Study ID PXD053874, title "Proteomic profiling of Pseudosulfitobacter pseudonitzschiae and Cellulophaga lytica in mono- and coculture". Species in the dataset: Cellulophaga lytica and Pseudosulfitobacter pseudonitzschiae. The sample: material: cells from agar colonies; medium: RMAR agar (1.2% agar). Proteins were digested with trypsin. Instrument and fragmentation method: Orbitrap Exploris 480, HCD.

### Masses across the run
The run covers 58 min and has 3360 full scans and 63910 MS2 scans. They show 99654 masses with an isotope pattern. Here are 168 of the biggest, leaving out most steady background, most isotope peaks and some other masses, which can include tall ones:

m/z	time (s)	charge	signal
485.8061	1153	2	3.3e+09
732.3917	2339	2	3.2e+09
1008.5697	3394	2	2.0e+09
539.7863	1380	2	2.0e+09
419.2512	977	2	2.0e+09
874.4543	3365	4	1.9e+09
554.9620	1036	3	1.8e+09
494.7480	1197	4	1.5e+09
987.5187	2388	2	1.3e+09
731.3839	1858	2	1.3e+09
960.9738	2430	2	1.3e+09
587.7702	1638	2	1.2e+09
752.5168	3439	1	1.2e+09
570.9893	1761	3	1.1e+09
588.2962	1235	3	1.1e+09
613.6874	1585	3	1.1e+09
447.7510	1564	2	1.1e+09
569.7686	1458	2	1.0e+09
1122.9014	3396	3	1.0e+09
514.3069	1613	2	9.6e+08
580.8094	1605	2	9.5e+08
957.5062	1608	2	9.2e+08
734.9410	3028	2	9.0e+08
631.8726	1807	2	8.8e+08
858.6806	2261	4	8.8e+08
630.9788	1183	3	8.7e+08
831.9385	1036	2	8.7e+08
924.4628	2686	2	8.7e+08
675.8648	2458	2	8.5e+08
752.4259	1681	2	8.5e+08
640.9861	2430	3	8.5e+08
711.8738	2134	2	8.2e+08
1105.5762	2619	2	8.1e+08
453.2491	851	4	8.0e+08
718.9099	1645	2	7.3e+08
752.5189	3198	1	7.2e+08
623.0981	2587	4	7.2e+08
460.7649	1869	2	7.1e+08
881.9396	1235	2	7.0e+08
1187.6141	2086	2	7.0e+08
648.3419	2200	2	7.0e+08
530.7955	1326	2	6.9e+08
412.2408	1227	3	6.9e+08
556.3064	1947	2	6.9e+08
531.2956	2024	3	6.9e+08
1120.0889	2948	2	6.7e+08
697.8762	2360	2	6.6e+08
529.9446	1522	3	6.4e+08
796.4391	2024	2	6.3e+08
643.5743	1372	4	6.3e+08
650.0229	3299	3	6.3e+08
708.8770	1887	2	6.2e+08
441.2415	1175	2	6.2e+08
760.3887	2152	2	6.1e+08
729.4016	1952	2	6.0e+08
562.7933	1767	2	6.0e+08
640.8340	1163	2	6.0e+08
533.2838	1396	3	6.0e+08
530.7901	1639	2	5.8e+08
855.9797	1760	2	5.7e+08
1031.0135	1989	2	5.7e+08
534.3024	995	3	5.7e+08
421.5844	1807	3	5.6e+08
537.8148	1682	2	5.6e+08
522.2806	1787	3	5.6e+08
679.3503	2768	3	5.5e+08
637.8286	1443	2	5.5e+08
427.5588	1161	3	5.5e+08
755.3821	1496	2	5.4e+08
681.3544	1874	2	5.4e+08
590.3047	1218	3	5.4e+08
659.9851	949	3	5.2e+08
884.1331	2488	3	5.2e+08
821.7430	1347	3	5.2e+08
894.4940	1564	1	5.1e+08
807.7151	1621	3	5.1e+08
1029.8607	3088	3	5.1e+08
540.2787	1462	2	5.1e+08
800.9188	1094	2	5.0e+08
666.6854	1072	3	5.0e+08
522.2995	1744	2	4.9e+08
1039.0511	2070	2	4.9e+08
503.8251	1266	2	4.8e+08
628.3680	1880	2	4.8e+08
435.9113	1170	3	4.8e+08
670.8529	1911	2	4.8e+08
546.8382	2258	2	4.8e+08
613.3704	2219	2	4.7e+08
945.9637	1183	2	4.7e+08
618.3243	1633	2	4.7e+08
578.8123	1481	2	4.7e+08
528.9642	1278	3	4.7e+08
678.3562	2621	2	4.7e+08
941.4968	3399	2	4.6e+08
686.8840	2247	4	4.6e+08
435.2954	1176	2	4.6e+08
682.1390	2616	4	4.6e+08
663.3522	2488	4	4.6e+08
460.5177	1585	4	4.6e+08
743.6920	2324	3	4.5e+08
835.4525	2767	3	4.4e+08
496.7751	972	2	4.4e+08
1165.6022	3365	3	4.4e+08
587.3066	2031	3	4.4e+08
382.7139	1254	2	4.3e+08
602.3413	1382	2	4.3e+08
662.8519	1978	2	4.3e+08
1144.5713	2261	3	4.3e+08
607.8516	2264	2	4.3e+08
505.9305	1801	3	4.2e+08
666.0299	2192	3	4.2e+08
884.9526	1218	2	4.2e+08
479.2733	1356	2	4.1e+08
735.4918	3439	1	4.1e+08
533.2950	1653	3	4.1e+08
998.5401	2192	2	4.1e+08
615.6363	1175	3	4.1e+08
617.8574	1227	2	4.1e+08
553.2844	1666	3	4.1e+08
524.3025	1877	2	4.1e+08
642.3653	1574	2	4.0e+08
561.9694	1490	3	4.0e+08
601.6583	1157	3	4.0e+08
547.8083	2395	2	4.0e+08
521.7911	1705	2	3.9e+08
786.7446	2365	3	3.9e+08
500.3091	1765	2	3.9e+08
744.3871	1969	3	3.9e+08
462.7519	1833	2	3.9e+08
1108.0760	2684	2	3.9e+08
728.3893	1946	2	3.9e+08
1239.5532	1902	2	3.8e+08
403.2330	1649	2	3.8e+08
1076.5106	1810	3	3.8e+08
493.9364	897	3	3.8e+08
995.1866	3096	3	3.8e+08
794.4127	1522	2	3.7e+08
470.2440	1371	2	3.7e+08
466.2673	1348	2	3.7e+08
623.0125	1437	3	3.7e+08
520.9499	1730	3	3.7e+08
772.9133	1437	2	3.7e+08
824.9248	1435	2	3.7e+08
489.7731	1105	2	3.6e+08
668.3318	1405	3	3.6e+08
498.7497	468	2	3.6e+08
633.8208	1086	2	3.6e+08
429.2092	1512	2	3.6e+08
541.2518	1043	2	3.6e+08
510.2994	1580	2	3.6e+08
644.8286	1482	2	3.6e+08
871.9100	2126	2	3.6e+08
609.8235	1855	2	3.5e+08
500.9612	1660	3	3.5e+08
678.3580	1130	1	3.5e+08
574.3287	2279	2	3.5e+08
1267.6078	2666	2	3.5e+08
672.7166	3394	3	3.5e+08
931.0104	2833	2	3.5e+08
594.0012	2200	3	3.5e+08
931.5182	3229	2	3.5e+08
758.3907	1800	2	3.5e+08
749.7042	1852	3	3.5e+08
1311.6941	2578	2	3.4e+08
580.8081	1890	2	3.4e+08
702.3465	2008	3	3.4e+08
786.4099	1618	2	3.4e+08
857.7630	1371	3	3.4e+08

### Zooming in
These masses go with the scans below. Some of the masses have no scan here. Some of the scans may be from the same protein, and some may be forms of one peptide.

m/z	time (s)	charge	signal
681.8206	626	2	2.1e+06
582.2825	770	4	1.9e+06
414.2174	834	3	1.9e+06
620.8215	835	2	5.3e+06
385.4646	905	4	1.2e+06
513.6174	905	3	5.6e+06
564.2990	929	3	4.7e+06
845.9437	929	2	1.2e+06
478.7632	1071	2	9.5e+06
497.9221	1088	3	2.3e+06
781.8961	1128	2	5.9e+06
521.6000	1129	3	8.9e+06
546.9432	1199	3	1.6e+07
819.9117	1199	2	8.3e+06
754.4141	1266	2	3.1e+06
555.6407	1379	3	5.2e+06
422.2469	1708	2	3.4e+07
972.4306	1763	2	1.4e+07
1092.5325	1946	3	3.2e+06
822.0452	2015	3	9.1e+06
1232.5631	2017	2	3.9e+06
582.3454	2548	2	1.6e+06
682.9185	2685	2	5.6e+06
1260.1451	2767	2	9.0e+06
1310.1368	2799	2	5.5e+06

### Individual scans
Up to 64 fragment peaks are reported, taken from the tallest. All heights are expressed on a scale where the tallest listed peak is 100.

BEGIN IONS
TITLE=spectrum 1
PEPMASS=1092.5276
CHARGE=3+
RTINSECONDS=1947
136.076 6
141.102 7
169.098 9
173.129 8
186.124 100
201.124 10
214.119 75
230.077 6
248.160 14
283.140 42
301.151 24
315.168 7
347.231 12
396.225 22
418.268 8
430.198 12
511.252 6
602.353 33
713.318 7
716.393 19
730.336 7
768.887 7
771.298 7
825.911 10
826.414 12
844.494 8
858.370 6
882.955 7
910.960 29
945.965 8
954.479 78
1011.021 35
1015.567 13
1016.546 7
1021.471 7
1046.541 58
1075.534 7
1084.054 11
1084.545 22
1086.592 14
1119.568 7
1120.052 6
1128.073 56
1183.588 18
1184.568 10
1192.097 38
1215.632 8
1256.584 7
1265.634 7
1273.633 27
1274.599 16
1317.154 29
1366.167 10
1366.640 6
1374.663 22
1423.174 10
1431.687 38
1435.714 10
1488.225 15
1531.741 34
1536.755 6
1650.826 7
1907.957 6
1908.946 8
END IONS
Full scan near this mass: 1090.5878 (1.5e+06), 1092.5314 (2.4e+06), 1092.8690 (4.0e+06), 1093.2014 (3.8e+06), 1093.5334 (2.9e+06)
Matched peaks:
248.16  y2 +TK
347.23  y3 +V
418.27  y4 +A
602.35  y6 +PS
716.39  y7 +N
844.49  y8 +K
1015.57  y10 +GN
1086.59  y11 +A
1215.63  y12 +E
1435.71  y14 +GY
1536.76  y15 +T
768.89  y15++
1650.83  y16 +N
825.91  y16++
910.96  y18++ +GL
1907.96  y19 +S
954.48  y19++
1011.02  y20++ +I
1046.54  y21++ +A
1128.07  y22++ +Y
1192.10  y23++ +Q
1273.63  y24++ +Y
1317.15  y25++ +S
1374.66  y26++ +D
1431.69  y27++ +N
1488.23  y28++ +L
1531.74  y29++ +S
214.12  b2 +NV
301.15  b3 +S
730.34  b7
1021.47  b9 +YQ
201.12  y4-NH3++
945.97  y19-NH3++
1119.57  y22-NH3++
1183.59  y23-NH3++
1366.17  y26-NH3++
1423.17  y27-NH3++
283.14  b3-H2O
396.23  b4-H2O
511.25  b5-NH3
713.32  b7-NH3
186.12  a2
230.08  int. ND
315.17  int. SLN
136.08  imm(Y)
826.41  y16++ M+1
1908.95  y19 M+1
Proposed sequence: NVSLNDSYQYAISGLNTGYEAGNKNPSAVTK (high)
Source protein: Uncharacterized protein (Celly_0325, F0RHQ1)

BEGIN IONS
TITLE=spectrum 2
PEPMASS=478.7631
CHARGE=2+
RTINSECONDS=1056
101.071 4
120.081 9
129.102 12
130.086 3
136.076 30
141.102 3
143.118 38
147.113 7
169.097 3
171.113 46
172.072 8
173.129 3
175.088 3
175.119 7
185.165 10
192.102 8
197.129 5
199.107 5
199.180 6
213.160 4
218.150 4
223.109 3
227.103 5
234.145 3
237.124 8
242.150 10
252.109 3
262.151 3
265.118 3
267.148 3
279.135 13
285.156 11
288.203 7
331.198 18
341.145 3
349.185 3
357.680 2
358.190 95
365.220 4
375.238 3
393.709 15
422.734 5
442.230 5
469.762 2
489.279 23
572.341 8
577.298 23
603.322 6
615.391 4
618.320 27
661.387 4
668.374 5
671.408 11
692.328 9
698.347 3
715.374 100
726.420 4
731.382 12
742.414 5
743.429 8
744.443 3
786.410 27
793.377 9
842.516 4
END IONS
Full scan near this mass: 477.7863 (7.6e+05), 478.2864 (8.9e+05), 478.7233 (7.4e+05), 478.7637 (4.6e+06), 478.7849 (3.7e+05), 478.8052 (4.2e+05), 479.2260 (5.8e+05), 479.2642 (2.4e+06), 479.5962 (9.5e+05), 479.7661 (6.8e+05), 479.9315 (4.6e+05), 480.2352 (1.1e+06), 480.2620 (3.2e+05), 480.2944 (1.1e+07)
Matched peaks:
175.12  y1 +R
262.15  y2 +S
375.24  y3 +L
489.28  y4 +N
618.32  y5 +E
715.37  y6 +P
358.19  y6++
786.41  y7 +A
393.71  y7++
171.11  b2 +GL
242.15  b3 +A
698.35  y6-NH3
349.19  y6-H2O++
143.12  a2
469.76  prec-H2O++
141.10  int. AP-CO
169.10  int. AP
199.11  int. PE-CO
227.10  int. PE
341.15  int. PEN
Proposed sequence: GLAPENLSR (very high)
Source protein: Na+/H+ antiporter NhaC (Celly_3026, F0RCW1)

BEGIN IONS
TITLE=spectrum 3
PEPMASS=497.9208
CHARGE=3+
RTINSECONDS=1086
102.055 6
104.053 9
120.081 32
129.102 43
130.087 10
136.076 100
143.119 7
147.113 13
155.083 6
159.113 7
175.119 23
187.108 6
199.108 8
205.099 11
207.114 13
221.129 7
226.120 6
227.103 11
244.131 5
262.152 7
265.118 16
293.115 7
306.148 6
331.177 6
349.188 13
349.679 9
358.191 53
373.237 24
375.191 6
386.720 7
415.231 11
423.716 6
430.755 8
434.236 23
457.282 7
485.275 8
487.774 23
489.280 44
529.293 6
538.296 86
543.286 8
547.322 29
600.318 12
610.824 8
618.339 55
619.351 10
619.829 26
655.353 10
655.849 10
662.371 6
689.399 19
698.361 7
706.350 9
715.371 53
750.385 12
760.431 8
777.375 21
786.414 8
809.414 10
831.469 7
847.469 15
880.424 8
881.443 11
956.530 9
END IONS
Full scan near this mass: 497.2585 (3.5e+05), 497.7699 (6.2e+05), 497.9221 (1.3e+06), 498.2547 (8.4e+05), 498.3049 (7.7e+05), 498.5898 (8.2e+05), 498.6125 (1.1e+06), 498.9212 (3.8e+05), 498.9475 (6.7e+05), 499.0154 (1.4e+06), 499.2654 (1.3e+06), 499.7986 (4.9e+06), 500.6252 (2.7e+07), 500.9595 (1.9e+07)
Relative to scan 2, this peptide measures about 535.23 Da heavier. Shared peaks include that scan's y1, y2, y4, y6, y6++ and y7. Shifted by that mass: that scan's b2 to 706.35 (b6 here), b3 to 777.38 (b7 here).
Matched peaks:
175.12  y1 +R
262.15  y2 +S
489.28  y4 +NL
715.37  y6 +PE
358.19  y6++
786.41  y7 +A
956.53  y9 +GL
600.32  y11++ +DK
293.12  b2 +YE
706.35  b6
777.38  b7 +A
349.19  y6-H2O++
349.68  y6-NH3++
655.85  y12-H2O++
265.12  a2
102.06  imm(E)
136.08  imm(Y)
Proposed sequence: YEDKGLAPENLSR (very high)
Source protein: Na+/H+ antiporter NhaC (Celly_3026, F0RCW1)

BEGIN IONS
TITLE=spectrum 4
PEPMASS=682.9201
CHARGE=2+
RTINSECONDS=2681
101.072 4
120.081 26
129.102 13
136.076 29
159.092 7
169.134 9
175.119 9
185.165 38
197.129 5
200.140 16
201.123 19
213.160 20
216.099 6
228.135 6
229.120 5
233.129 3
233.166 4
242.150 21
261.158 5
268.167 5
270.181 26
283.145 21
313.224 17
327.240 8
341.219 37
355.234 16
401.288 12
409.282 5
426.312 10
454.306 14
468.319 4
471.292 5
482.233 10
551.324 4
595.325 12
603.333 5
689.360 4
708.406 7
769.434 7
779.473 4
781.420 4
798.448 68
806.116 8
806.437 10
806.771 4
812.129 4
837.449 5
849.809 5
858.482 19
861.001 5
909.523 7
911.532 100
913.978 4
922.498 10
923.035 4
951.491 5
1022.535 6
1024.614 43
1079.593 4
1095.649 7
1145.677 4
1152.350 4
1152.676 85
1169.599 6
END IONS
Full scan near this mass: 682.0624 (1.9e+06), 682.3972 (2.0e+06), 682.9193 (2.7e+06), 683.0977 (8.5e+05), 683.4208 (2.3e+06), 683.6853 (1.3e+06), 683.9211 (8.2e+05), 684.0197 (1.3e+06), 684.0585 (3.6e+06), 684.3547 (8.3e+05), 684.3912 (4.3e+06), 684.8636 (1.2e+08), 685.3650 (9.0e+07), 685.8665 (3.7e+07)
Matched peaks:
175.12  y1 +R
401.29  y3 +LL
798.45  y7
911.53  y8 +L
1024.61  y9 +I
1095.65  y10 +A
1152.68  y11 +G
213.16  b2 +VL
270.18  b3 +G
341.22  b4 +A
454.31  b5 +I
781.42  y7-NH3
185.17  a2
313.22  a4
200.14  int. LN-CO
201.12  int. DL-CO
228.14  int. LN
229.12  int. DL
242.15  int. LGA
355.23  int. LGAI
Proposed sequence: VLGAILNPADLLR (very high)
Source protein: Uncharacterized protein (Celly_0325, F0RHQ1)
Probably co-isolated: YFPVAWHAELSKEFANELLSYGR [z=4] - y4 482.23, y5 595.33, y6 708.41, y7 837.45, y8 951.49, y9 1022.54, y10 1169.60

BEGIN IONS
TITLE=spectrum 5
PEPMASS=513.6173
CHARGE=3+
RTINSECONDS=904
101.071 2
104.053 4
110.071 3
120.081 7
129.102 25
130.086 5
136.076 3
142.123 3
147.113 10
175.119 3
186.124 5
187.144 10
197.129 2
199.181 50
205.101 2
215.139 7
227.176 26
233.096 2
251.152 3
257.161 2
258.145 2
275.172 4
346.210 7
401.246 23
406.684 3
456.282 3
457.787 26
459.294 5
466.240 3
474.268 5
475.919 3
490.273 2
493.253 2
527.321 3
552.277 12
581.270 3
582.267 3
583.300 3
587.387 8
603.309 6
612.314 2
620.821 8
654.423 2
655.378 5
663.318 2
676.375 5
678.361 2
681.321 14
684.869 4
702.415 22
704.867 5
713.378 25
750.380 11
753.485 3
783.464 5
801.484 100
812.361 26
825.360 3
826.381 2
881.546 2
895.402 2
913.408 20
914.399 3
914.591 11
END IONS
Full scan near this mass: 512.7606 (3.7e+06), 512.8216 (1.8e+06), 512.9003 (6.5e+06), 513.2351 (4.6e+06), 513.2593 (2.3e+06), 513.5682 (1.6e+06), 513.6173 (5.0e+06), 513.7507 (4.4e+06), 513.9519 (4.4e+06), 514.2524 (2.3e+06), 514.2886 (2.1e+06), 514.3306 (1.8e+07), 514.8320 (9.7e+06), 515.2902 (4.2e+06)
Matched peaks:
147.11  y1 +K
275.17  y2 +Q
474.27  y4 +AQ
603.31  y5 +E
750.38  y6 +F
620.82  y10++
684.87  y11++ +K
713.38  y12++ +G
475.92  y12+++
129.10  y1-H2O
130.09  y1-NH3
257.16  y2-H2O
258.15  y2-NH3
612.31  y10-NH3++
704.87  y12-NH3++
101.07  imm(Q)
120.08  imm(F)
Proposed sequence: IGKFNTKFEAQQK (very high)
Source protein: Sporulation domain-containing protein (Celly_1855, F0RCI1)
Probably co-isolated: IIVDKIAQK [z=2] - b2 227.18, y3 346.21, y4 459.29, y5 587.39, y6 702.42, b7 753.49, y7 801.48, b8 881.55

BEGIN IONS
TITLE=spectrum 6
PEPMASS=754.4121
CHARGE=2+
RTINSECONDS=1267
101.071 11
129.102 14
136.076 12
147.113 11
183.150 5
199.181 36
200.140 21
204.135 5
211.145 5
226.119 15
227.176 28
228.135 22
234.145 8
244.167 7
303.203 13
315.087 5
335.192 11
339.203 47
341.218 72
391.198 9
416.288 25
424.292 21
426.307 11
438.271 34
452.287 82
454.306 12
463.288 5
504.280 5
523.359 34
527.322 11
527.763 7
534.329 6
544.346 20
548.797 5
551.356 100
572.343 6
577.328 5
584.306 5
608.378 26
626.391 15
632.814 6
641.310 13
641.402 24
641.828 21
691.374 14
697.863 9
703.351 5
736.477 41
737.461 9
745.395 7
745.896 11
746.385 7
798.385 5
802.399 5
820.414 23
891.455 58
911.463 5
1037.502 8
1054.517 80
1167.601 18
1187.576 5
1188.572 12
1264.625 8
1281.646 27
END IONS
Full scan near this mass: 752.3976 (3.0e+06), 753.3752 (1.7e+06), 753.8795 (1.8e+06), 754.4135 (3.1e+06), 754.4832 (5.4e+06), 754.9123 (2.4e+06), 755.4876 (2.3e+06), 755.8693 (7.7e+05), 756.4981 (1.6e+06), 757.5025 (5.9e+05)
Matched peaks:
147.11  y1 +K
234.15  y2 +S
335.19  y3 +T
463.29  y4 +K
577.33  y5 +N
691.37  y6 +N
820.41  y7 +E
891.46  y8 +A
1054.52  y9 +Y
527.76  y9++
1167.60  y10 +L
584.31  y10++
1281.65  y11 +N
697.86  y12++ +L
227.18  b2 +LL
341.22  b3 +N
454.31  b4 +L
129.10  y1-H2O
802.40  y7-H2O
1264.63  y11-NH3
632.81  y11-NH3++
199.18  a2
426.31  a4
745.90  prec-NH3++
200.14  int. LN-CO
228.14  int. LN
391.20  int. NLY
504.28  int. LNLY
136.08  imm(Y)
Proposed sequence: LLNLYAENNKTSK (very high)
Source protein: Sporulation domain-containing protein (Celly_1855, F0RCI1)

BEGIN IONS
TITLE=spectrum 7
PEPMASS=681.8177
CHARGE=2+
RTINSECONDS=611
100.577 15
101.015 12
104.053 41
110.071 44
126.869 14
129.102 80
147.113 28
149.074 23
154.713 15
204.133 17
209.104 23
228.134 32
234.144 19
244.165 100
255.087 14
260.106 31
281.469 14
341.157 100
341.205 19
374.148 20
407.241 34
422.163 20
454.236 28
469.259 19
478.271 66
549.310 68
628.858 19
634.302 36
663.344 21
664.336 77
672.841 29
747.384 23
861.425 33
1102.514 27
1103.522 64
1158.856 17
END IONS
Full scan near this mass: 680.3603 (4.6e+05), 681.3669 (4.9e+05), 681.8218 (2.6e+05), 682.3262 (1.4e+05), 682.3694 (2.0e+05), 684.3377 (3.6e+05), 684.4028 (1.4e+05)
Matched peaks:
147.11  y1 +K
244.17  y2 +P
634.30  y6
747.38  y7 +L
861.43  y8 +N
1103.52  y10 +NQ
260.11  b2 +MQ
374.15  b3 +N
129.10  y1-H2O
104.05  imm(M)
Proposed sequence: MQNQNLSTSDPK (high)
Source protein: Na+/H+ antiporter NhaC (Celly_3026, F0RCW1)

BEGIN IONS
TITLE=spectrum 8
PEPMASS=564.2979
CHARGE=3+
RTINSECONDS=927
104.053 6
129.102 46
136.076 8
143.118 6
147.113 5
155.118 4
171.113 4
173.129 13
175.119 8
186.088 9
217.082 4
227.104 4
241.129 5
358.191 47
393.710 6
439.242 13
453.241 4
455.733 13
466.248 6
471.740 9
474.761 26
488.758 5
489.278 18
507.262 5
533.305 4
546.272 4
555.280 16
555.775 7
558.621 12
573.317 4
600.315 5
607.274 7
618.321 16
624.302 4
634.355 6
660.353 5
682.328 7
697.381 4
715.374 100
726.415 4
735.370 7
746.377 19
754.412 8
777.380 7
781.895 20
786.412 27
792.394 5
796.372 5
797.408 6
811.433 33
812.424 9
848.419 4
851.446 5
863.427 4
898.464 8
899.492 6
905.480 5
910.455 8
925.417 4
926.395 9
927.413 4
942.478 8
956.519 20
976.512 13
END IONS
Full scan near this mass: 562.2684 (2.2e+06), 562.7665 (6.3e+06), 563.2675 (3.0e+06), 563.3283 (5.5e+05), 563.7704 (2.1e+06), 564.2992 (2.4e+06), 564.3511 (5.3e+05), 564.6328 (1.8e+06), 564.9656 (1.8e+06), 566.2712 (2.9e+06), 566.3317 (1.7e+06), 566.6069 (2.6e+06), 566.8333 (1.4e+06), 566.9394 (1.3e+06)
Relative to scan 3, the neutral mass is about 199.13 Da heavier. Shared peaks include that scan's y1, y4, y6, y6++, y7 and y9. Moved by the same mass: that scan's b6 to 905.48 (b8 here), b7 to 976.51 (b9 here).
Matched peaks:
175.12  y1 +R
489.28  y4 +NLS
618.32  y5 +E
715.37  y6 +P
358.19  y6++
786.41  y7 +A
393.71  y7++
899.49  y8 +L
956.52  y9 +G
746.38  y13++
781.90  y14++ +A
607.27  b5
735.37  b6 +K
792.39  b7 +G
905.48  b8 +L
453.24  b8++
976.51  b9 +A
488.76  b9++
558.62  prec-NH3+++
143.12  int. GL-CO
171.11  int. GL
227.10  int. PE
136.08  imm(Y)
Proposed sequence: KAYEDKGLAPENLSR (very high)
Source protein: Na+/H+ antiporter NhaC (Celly_3026, F0RCW1)

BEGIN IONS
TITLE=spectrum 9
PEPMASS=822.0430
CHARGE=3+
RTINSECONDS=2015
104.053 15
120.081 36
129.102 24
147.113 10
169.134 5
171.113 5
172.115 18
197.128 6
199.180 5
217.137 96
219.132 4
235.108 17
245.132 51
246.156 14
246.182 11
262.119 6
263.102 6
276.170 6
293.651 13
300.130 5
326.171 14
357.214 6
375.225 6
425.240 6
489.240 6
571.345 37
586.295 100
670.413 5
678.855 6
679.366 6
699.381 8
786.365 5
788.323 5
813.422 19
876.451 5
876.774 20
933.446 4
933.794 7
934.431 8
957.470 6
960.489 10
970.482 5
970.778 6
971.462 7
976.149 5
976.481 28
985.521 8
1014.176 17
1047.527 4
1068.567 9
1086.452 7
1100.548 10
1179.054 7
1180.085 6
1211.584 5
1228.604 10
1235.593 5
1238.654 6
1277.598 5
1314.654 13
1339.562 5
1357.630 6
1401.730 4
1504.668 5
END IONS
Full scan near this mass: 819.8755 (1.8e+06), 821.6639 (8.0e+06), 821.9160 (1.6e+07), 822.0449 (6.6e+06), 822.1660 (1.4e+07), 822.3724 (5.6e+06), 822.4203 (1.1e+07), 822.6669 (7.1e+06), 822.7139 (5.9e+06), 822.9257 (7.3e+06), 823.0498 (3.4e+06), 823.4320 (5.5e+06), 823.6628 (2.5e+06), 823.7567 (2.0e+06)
Matched peaks:
246.16  y2 +AR
489.24  y5 +AGD
586.30  y6 +P
293.65  y6++
699.38  y7 +I
813.42  y8 +N
960.49  y9 +F
263.10  b2 +DF
788.32  b7
1086.45  b10 +PNS
1339.56  b13-H2O
235.11  a2
120.08  imm(F)
Proposed sequence: DFEGTTHPNSPSSFFNIPAGDAR (high)
Source protein: RagB/SusD domain-containing protein (Celly_0664, F0RB97)
Probably co-isolated: MLIGAGNPGDHEVAGTLFFKQDGEEVPVEVK [z=4] - y1 147.11, b2 245.13, y2 246.18, y3 375.23, y5 571.35, y6 670.41, y9 985.52, y10 1100.55, y11 1228.60

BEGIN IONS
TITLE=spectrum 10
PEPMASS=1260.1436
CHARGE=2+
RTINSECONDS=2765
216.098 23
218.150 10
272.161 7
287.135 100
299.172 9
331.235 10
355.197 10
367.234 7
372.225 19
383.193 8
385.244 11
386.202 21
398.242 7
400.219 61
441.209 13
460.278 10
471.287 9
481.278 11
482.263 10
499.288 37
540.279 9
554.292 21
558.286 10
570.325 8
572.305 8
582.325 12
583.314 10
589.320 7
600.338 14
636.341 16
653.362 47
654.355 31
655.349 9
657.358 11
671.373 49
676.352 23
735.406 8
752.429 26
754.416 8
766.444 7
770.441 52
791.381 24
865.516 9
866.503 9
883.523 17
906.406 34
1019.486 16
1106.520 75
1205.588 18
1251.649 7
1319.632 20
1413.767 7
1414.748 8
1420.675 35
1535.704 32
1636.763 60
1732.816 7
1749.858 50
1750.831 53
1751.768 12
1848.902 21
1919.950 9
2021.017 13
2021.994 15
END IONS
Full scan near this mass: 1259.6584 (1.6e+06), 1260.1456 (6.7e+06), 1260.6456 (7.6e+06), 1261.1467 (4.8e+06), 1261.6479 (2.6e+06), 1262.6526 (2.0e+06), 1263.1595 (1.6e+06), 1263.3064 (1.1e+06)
Matched peaks:
218.15  y2 +AK
331.24  y3 +L
460.28  y4 +E
589.32  y5 +E
676.35  y6 +S
791.38  y7 +N(+0.98)
906.41  y8 +D
1019.49  y9 +I
1106.52  y10 +S
1205.59  y11 +V
1319.63  y12 +N
1420.68  y13 +T
1535.70  y14 +D
1636.76  y15 +T
1749.86  y16 +L
1848.90  y17 +V
1919.95  y18 +A
2021.02  y19 +T
216.10  b2 +TN
287.14  b3 +A
400.22  b4 +I
499.29  b5 +V
600.34  b6 +T
671.37  b7 +A
770.44  b8 +V
883.52  b9 +L
1413.77  b14
1732.82  y16-NH3
383.19  b4-NH3
481.28  b5-H2O
482.26  b5-NH3
582.33  b6-H2O
583.31  b6-NH3
653.36  b7-H2O
654.36  b7-NH3
752.43  b8-H2O
865.52  b9-H2O
866.50  b9-NH3
372.23  a4
272.16  int. VTA
299.17  int. NAI
385.24  int. AIVT
398.24  int. NAIV
Proposed sequence: TNAIVTAVLTDTNVSIDN(+0.98)SEELAK (very high)
Source protein: Na+/H+ antiporter NhaC (Celly_3026, F0RCW1)

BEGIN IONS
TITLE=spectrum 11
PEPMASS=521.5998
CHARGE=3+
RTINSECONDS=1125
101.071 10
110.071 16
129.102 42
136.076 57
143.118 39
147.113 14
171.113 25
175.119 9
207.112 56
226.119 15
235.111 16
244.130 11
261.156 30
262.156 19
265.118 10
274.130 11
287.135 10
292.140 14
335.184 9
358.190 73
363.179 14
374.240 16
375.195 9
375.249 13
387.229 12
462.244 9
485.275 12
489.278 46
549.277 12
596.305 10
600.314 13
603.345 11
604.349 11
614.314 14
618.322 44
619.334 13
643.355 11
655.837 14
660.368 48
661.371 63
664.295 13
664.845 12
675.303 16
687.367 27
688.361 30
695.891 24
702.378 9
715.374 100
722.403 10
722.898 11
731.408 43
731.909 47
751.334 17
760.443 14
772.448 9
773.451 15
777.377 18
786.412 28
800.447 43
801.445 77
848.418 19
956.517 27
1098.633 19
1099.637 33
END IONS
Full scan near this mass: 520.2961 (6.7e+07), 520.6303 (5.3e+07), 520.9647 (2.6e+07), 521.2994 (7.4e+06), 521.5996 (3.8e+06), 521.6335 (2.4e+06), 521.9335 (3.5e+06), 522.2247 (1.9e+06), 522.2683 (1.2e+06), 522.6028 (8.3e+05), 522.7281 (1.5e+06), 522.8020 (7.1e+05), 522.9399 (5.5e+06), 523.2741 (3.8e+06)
Against scan 3, the neutral mass is about 71.04 Da heavier. The peaks in common include scan 3's y1, y4, y6, y6++, y7 and y9. Moved by the same mass: scan 3's b6 to 777.38 (b7 here), b7 to 848.42 (b8 here).
Matched peaks:
175.12  y1 +R
489.28  y4 +NLS
618.32  y5 +E
715.37  y6 +P
358.19  y6++
786.41  y7 +A
956.52  y9 +GL
664.85  y12++ +EDK
235.11  b2 +AY
664.30  b6
777.38  b7 +L
848.42  b8 +A
655.84  y12-H2O++
207.11  a2
136.08  imm(Y)
Proposed sequence: AYEDKGLAPENLSR (very high)
Source protein: Na+/H+ antiporter NhaC (Celly_3026, F0RCW1)
Probably co-isolated: VAGPHPAGLVGTQINK [z=3] - y1 147.11, b2 171.11, y2 261.16, y3 374.24, b5 462.24, y5 603.35, y6 660.37, b9 800.45

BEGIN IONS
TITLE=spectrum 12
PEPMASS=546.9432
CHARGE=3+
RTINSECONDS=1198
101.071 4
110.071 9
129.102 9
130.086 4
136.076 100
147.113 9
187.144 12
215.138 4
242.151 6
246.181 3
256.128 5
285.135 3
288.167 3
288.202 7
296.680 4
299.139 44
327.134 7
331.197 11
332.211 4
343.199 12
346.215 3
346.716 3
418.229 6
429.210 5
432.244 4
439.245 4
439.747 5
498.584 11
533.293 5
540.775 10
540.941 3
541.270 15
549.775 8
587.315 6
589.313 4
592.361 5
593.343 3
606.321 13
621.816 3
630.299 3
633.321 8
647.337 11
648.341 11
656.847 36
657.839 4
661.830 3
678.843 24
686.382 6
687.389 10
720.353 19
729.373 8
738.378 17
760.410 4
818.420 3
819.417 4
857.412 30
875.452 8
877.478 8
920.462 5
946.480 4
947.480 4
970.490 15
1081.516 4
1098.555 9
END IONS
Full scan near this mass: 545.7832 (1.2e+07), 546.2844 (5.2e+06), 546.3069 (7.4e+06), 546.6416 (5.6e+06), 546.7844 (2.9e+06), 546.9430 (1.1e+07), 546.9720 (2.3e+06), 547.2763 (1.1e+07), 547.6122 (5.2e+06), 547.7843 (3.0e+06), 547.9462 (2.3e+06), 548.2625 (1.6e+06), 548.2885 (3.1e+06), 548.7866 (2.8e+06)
Matched peaks:
147.11  y1 +K
331.20  y3 +PS
418.23  y4 +S
633.32  y6 +SQ
720.35  y7 +S
857.41  y8 +H
429.21  y8++
970.49  y9 +I
1098.56  y10 +Q
606.32  y11++ +I
656.85  y12++ +T
738.38  y13++ +Y
327.13  b2 +YY
541.27  b4 +TI
129.10  y1-H2O
130.09  y1-NH3
540.78  y10-H2O++
729.37  y13-H2O++
299.14  a2
540.94  prec-H2O+++
187.14  int. TI-CO
215.14  int. TI
242.15  int. IQ
343.20  int. TIQ
101.07  imm(Q)
110.07  imm(H)
136.08  imm(Y)
Proposed sequence: YYTIQIHSSQSPSK (very high)
Source protein: Sporulation domain-containing protein (Celly_1855, F0RCI1)
Probably co-isolated: KVHINVADINTGEVK [z=3] - y2 246.18, y4 432.24, y5 533.29, b5 592.36, y6 647.34, y8 875.45, y9 946.48

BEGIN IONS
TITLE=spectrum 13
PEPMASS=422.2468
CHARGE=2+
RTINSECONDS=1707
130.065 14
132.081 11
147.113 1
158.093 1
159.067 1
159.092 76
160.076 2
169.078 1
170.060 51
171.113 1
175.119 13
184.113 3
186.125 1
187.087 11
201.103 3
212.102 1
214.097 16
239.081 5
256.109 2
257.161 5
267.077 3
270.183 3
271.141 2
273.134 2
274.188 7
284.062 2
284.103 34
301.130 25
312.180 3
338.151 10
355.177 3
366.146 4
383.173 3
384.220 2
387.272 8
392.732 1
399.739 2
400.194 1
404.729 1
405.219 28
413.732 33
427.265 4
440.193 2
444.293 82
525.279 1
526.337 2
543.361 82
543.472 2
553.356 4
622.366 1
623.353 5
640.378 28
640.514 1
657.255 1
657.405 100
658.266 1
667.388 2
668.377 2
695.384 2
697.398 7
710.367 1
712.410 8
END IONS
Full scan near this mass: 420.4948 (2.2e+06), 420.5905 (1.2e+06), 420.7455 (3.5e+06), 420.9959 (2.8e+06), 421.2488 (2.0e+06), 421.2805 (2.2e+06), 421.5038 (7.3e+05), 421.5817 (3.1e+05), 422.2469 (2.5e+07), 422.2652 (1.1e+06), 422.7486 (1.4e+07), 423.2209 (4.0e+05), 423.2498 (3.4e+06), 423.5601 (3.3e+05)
Matched peaks:
175.12  y1 +R
274.19  y2 +V
387.27  y3 +L
444.29  y4 +G
543.36  y5 +V
657.41  y6 +N
301.13  b2 +WN
400.19  b3 +V
158.09  y1-NH3
257.16  y2-NH3
427.27  y4-NH3
526.34  y5-NH3
640.38  y6-NH3
284.10  b2-NH3
383.17  b3-NH3
440.19  b4-NH3
273.13  a2
413.73  prec-NH3++
171.11  int. GL
270.18  int. VGL
271.14  int. NVG
159.09  imm(W)
Proposed sequence: WNVGLVR (very high)
Source protein: RagB/SusD domain-containing protein (Celly_0664, F0RB97)

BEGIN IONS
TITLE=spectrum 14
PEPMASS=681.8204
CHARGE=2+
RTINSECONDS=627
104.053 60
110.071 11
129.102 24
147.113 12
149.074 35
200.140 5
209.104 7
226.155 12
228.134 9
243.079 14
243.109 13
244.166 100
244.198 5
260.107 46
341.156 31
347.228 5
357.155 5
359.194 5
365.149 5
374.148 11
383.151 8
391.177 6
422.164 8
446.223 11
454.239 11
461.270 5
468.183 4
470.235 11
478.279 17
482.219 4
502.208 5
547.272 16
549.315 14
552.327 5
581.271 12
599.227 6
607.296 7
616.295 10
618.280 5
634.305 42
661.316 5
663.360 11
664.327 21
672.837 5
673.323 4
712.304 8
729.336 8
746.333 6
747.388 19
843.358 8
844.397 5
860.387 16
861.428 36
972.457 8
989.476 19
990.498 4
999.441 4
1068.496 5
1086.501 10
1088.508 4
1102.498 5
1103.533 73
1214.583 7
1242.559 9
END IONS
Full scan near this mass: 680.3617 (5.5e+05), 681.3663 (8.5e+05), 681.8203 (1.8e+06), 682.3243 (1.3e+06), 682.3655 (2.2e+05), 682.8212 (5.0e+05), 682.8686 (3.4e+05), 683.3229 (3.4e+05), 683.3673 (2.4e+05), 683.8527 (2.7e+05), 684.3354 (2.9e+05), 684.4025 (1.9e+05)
The same precursor as scan 7 and at about the same time. The peaks in common include that scan's b2, b3, y1, y2, y6, y7, y8 and y10.
Matched peaks:
147.11  y1 +K
244.17  y2 +P
359.19  y3 +D
446.22  y4 +S
547.27  y5 +T
634.31  y6 +S
747.39  y7 +L
861.43  y8 +N
1103.53  y10 +NQ
616.30  y11++ +Q
260.11  b2 +MQ
374.15  b3 +N
502.21  b4 +Q
729.34  b6 +NL
129.10  y1-H2O
226.16  y2-H2O
844.40  y8-NH3
972.46  y9-NH3
1086.50  y10-NH3
607.30  y11-H2O++
243.08  b2-NH3
599.23  b5-NH3
712.30  b6-NH3
200.14  int. NL-CO
228.13  int. NL
243.11  int. QN
470.24  int. NQNL
104.05  imm(M)
Proposed sequence: MQNQNLSTSDPK (very high)
Source protein: Na+/H+ antiporter NhaC (Celly_3026, F0RCW1)

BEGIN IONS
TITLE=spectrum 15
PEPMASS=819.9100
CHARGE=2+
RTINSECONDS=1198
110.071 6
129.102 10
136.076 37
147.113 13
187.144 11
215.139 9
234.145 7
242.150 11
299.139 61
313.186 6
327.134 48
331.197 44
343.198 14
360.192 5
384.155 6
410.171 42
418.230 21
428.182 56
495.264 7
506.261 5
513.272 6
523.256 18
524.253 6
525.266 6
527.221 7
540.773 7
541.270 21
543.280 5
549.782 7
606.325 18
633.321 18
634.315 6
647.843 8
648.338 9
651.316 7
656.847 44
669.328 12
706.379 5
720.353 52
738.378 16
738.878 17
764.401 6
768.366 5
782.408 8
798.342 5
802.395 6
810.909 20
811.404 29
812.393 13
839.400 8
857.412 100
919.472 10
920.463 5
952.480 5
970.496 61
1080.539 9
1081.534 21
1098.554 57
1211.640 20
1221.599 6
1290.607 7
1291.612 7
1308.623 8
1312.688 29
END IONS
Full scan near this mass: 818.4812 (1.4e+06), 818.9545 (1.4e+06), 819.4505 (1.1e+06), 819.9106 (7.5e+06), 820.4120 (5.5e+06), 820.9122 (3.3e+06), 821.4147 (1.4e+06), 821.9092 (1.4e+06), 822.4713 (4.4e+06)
The same neutral mass as scan 12, at another charge and at about the same time. Shared peaks include that scan's y6, y7, y8, y9, y10, y11++, y12++ and y13++.
Matched peaks:
147.11  y1 +K
234.15  y2 +S
331.20  y3 +P
418.23  y4 +S
633.32  y6 +SQ
720.35  y7 +S
857.41  y8 +H
970.50  y9 +I
1098.55  y10 +Q
549.78  y10++
1211.64  y11 +I
606.33  y11++
1312.69  y12 +T
656.85  y12++
738.38  y13++ +Y
327.13  b2 +YY
428.18  b3 +T
541.27  b4 +I
669.33  b5 +Q
782.41  b6 +I
919.47  b7 +H
1221.60  b10 +SSQ
1308.62  b11 +S
129.10  y1-H2O
313.19  y3-H2O
839.40  y8-H2O
952.48  y9-H2O
1080.54  y10-H2O
1081.53  y10-NH3
540.77  y10-H2O++
647.84  y12-H2O++
648.34  y12-NH3++
410.17  b3-H2O
523.26  b4-H2O
651.32  b5-H2O
764.40  b6-H2O
1290.61  b11-H2O
299.14  a2
513.27  a4
810.91  prec-H2O++
811.40  prec-NH3++
187.14  int. TI-CO
215.14  int. TI
242.15  int. IQ
343.20  int. TIQ
506.26  int. YTIQ
110.07  imm(H)
136.08  imm(Y)
738.88  y13++ M+1
1291.61  b11-H2O M+1
Proposed sequence: YYTIQIHSSQSPSK (very high)
Source protein: Sporulation domain-containing protein (Celly_1855, F0RCI1)

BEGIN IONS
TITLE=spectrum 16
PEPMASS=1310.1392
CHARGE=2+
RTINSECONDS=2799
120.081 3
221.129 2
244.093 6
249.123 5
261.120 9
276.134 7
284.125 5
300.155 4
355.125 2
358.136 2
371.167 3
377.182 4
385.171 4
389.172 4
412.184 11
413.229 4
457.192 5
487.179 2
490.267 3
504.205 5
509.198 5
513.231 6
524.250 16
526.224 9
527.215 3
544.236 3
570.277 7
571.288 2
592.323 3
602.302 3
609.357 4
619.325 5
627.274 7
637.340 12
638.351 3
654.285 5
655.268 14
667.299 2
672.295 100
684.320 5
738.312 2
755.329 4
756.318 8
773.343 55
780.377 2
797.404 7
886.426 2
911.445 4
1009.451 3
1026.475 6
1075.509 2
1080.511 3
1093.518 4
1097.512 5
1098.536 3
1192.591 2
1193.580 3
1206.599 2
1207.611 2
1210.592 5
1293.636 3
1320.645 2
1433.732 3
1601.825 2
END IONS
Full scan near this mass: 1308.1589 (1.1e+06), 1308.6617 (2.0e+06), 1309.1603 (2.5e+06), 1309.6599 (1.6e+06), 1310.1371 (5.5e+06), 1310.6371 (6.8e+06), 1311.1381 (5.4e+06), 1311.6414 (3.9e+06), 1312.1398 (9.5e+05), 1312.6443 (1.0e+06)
Matched peaks:
261.12  y2 +NQ
504.21  y4 +DQ
672.30  y6 +PA
773.34  y7 +T
886.43  y8 +I
249.12  b2 +FT
524.25  b4 +FQ
637.34  b5 +I
1093.52  b9
1206.60  b10 +I
1320.65  b11 +N
1433.73  b12 +L
244.09  y2-NH3
371.17  y3-H2O
487.18  y4-NH3
654.29  y6-H2O
655.27  y6-NH3
755.33  y7-H2O
756.32  y7-NH3
619.33  b5-H2O
1075.51  b9-H2O
221.13  a2
276.13  int. FQ
284.13  int. PAD
300.16  int. DAI
358.14  int. DQN
377.18  int. TFQ
385.17  int. TPAD
412.18  int. PADQ
457.19  int. PETE
490.27  int. TFQI
526.22  int. PADQN
570.28  int. PETEI
684.32  int. PETEIN
120.08  imm(F)
1207.61  b10 M+1
Proposed sequence: FTFQIPETEINLNDAITPADQNQ (very high)
Source protein: RagB/SusD domain-containing protein (Celly_0664, F0RB97)

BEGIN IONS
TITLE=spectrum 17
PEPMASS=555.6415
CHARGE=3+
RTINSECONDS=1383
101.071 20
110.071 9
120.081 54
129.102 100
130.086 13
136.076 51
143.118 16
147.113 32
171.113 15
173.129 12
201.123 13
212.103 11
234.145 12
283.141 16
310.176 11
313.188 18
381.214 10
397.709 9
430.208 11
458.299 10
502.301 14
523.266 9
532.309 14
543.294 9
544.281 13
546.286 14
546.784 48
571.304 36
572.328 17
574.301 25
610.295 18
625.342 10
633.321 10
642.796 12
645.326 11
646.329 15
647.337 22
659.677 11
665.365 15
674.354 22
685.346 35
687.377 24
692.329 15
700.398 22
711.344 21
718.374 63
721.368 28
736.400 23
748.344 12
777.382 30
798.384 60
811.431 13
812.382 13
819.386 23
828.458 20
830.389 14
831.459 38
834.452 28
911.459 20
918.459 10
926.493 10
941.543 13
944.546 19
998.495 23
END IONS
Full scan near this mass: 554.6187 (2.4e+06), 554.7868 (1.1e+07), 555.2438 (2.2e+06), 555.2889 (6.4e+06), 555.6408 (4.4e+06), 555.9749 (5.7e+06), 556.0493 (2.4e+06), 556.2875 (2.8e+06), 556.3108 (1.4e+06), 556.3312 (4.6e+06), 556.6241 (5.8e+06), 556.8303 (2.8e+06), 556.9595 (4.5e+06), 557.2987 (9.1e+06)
Matched peaks:
147.11  y1 +K
532.31  y4 +QKE
647.34  y5 +D
718.37  y6 +A
831.46  y7 +I
944.55  y8 +L
687.38  y12++
574.30  b5
721.37  b6 +F
834.45  b7 +L
129.10  y1-H2O
130.09  y1-NH3
283.14  int. PNA
430.21  int. PNAF
543.29  int. PNAFL
101.07  imm(Q)
120.08  imm(F)
136.08  imm(Y)
Proposed sequence: KYPNAFLIADQKEK (very high)
Source protein: Sporulation domain-containing protein (Celly_1855, F0RCI1)
Probably co-isolated: GLLQQNPTLK [z=2] - b2 171.11, y4 458.30, y6 700.40, y7 828.46, y8 941.54

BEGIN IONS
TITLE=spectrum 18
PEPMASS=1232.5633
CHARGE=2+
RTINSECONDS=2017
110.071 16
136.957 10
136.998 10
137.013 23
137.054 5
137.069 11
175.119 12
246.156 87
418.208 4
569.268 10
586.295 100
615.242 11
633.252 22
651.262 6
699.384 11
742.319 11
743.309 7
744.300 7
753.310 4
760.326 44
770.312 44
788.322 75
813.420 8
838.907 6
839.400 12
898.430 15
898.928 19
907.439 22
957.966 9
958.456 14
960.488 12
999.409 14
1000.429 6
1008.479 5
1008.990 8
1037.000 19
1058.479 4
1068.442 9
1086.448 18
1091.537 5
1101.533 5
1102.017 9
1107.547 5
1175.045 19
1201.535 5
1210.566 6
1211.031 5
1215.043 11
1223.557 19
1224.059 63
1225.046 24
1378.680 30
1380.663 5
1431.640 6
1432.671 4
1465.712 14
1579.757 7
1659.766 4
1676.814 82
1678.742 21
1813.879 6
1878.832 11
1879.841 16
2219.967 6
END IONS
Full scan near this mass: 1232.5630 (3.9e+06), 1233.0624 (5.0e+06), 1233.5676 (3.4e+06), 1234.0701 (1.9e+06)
The same neutral mass as scan 9, in a different charge state and at about the same time. Recurring here: scan 9's b7, b10, y2, y6, y7, y8 and y9.
Matched peaks:
175.12  y1 +R
246.16  y2 +A
418.21  y4 +GD
586.30  y6 +PA
699.38  y7 +I
813.42  y8 +N
960.49  y9 +F
1107.55  y10 +F
1378.68  y13 +PSS
1465.71  y14 +S
1579.76  y15 +N
1676.81  y16 +P
838.91  y16++
1813.88  y17 +H
907.44  y17++
957.97  y18++ +T
1008.48  y19++ +T
1037.00  y20++ +G
1101.53  y21++ +E
1175.05  y22++ +F
651.26  b6
788.32  b7 +H
999.41  b9 +PN
1086.45  b10 +S
1878.83  b17
569.27  y6-NH3
1659.77  y16-NH3
898.43  y17-H2O++
898.93  y17-NH3++
633.25  b6-H2O
770.31  b7-H2O
1068.44  b10-H2O
744.30  b14-NH3++
760.33  a7
1223.56  prec-H2O++
1224.06  prec-NH3++
110.07  imm(H)
1879.84  b17 M+1
Proposed sequence: DFEGTTHPNSPSSFFNIPAGDAR (very high)
Source protein: RagB/SusD domain-containing protein (Celly_0664, F0RB97)

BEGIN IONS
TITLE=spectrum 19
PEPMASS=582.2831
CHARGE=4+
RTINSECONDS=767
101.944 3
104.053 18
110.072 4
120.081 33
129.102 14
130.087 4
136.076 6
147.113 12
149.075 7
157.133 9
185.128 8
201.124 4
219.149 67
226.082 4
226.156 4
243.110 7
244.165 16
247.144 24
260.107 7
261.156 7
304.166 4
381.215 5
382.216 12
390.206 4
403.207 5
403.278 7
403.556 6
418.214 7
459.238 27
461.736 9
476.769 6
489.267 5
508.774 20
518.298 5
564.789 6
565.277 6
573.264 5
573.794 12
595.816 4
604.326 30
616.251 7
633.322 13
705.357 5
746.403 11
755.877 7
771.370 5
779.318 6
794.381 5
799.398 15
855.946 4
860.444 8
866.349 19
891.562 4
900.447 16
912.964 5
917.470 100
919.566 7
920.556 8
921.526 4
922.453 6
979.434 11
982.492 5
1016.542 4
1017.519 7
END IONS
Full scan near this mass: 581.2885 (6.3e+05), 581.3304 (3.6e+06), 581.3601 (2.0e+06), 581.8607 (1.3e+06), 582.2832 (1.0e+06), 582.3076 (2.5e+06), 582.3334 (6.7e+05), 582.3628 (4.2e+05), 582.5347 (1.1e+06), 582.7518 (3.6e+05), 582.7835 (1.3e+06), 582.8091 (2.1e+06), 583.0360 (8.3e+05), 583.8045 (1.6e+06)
Matched peaks:
147.11  y1 +K
261.16  y2 +N
489.27  y4 +VE
247.14  y6+++ +HI
982.49  y8 +NE
604.33  y10++ +PK
705.36  y12++ +SD
755.88  y13++ +T
799.40  y14++ +S
855.95  y15++ +L
912.96  y16++ +N
260.11  b2 +MQ
616.25  b5 +NQN
129.10  y1-H2O
130.09  y1-NH3
595.82  y10-NH3++
104.05  imm(M)
110.07  imm(H)
Proposed sequence: MQNQNLSTSDPKNEHIVENK (very high)
Source protein: Na+/H+ antiporter NhaC (Celly_3026, F0RCW1)
Probably co-isolated: FVGNLDDKQK [z=2] - b3 304.17, y4 518.30, y5 633.32, y6 746.40, y7 860.44, y8 917.47, y9 1016.54

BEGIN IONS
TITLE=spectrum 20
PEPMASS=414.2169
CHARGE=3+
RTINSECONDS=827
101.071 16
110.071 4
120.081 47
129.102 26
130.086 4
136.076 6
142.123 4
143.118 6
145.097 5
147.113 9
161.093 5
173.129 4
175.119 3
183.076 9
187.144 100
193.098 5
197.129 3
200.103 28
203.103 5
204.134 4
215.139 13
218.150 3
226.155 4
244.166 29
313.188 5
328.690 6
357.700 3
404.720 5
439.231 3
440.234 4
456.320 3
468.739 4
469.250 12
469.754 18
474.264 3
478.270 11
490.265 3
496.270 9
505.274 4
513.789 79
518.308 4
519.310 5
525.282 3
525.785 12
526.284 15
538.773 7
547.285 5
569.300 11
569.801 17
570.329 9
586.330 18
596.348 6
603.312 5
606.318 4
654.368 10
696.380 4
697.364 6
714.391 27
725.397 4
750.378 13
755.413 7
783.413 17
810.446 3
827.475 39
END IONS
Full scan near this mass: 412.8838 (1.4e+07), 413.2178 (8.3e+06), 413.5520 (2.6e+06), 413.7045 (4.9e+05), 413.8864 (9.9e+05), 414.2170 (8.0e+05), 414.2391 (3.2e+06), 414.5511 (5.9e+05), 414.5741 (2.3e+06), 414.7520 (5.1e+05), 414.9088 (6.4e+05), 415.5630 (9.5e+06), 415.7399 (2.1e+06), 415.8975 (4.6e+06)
Relative to scan 5, the neutral mass is about 298.20 Da lighter. Recurring here: scan 5's y1, y4, y5 and y6.
Matched peaks:
147.11  y1 +K
474.26  y4 +AQQ
603.31  y5 +E
750.38  y6 +F
490.27  y8++ +TK
547.29  y9++ +N
129.10  y1-H2O
130.09  y1-NH3
538.77  y9-NH3++
101.07  imm(Q)
120.08  imm(F)
Proposed sequence: FNTKFEAQQK (high)
Source protein: Sporulation domain-containing protein (Celly_1855, F0RCI1)

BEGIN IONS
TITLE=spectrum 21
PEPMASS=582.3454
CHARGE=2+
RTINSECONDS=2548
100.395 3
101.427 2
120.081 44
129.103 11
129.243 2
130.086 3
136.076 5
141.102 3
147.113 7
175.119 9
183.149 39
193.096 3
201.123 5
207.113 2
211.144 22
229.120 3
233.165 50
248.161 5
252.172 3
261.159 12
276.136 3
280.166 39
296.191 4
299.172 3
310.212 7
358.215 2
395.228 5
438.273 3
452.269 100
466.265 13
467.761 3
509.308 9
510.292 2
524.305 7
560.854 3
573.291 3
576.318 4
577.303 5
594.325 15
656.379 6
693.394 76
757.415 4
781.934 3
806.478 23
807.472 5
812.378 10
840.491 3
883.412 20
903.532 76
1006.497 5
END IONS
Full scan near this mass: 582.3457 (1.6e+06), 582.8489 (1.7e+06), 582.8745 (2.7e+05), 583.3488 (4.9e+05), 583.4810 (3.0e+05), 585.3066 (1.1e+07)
Matched peaks: none made
Proposed sequence: unassigned

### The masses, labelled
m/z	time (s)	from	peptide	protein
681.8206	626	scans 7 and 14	MQNQNLSTSDPK	Na+/H+ antiporter NhaC (F0RCW1)
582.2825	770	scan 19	MQNQNLSTSDPKNEHIVENK	Na+/H+ antiporter NhaC (F0RCW1)
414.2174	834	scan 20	FNTKFEAQQK	Sporulation domain-containing protein (F0RCI1)
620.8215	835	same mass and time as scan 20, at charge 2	FNTKFEAQQK	Sporulation domain-containing protein (F0RCI1)
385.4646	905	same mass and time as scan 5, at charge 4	IGKFNTKFEAQQK	Sporulation domain-containing protein (F0RCI1)
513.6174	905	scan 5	IGKFNTKFEAQQK	Sporulation domain-containing protein (F0RCI1)
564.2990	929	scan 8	KAYEDKGLAPENLSR	Na+/H+ antiporter NhaC (F0RCW1)
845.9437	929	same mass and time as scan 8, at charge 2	KAYEDKGLAPENLSR	Na+/H+ antiporter NhaC (F0RCW1)
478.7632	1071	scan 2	GLAPENLSR	Na+/H+ antiporter NhaC (F0RCW1)
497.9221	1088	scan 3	YEDKGLAPENLSR	Na+/H+ antiporter NhaC (F0RCW1)
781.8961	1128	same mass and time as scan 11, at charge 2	AYEDKGLAPENLSR	Na+/H+ antiporter NhaC (F0RCW1)
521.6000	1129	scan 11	AYEDKGLAPENLSR	Na+/H+ antiporter NhaC (F0RCW1)
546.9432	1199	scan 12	YYTIQIHSSQSPSK	Sporulation domain-containing protein (F0RCI1)
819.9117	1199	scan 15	YYTIQIHSSQSPSK	Sporulation domain-containing protein (F0RCI1)
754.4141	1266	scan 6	LLNLYAENNKTSK	Sporulation domain-containing protein (F0RCI1)
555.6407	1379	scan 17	KYPNAFLIADQKEK	Sporulation domain-containing protein (F0RCI1)
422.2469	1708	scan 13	WNVGLVR	RagB/SusD domain-containing protein (F0RB97)
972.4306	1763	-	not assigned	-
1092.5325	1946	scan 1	NVSLNDSYQYAISGLNTGYEAGNKNPSAVTK	Uncharacterized protein (F0RHQ1)
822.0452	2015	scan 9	DFEGTTHPNSPSSFFNIPAGDAR	RagB/SusD domain-containing protein (F0RB97)
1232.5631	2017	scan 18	DFEGTTHPNSPSSFFNIPAGDAR	RagB/SusD domain-containing protein (F0RB97)
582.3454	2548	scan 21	not assigned	-
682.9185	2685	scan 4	VLGAILNPADLLR	Uncharacterized protein (F0RHQ1)
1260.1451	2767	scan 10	TNAIVTAVLTDTNVSIDN(+0.98)SEELAK	Na+/H+ antiporter NhaC (F0RCW1)
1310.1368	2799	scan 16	FTFQIPETEINLNDAITPADQNQ	RagB/SusD domain-containing protein (F0RB97)

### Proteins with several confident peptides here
- Scans 1 and 4: 2 peptides of Uncharacterized protein (Celly_0325, F0RHQ1). These scans cover residues 130-173 of its 259 residues.
- Scans 2, 3, 7, 8, 10, 11, 14 and 19: 7 peptides of Na+/H+ antiporter NhaC (Celly_3026, F0RCW1). These scans cover residues 1-20, 309-332 and 478-492 of its 555 residues.
- Scans 5, 6, 12, 15, 17 and 20: 5 peptides of Sporulation domain-containing protein (Celly_1855, F0RCI1). These scans cover residues 35-61, 91-103 and 110-123 of its 123 residues.
- Scans 9, 13, 16 and 18: 3 peptides of RagB/SusD domain-containing protein (Celly_0664, F0RB97). These scans cover residues 457-509 of its 509 residues.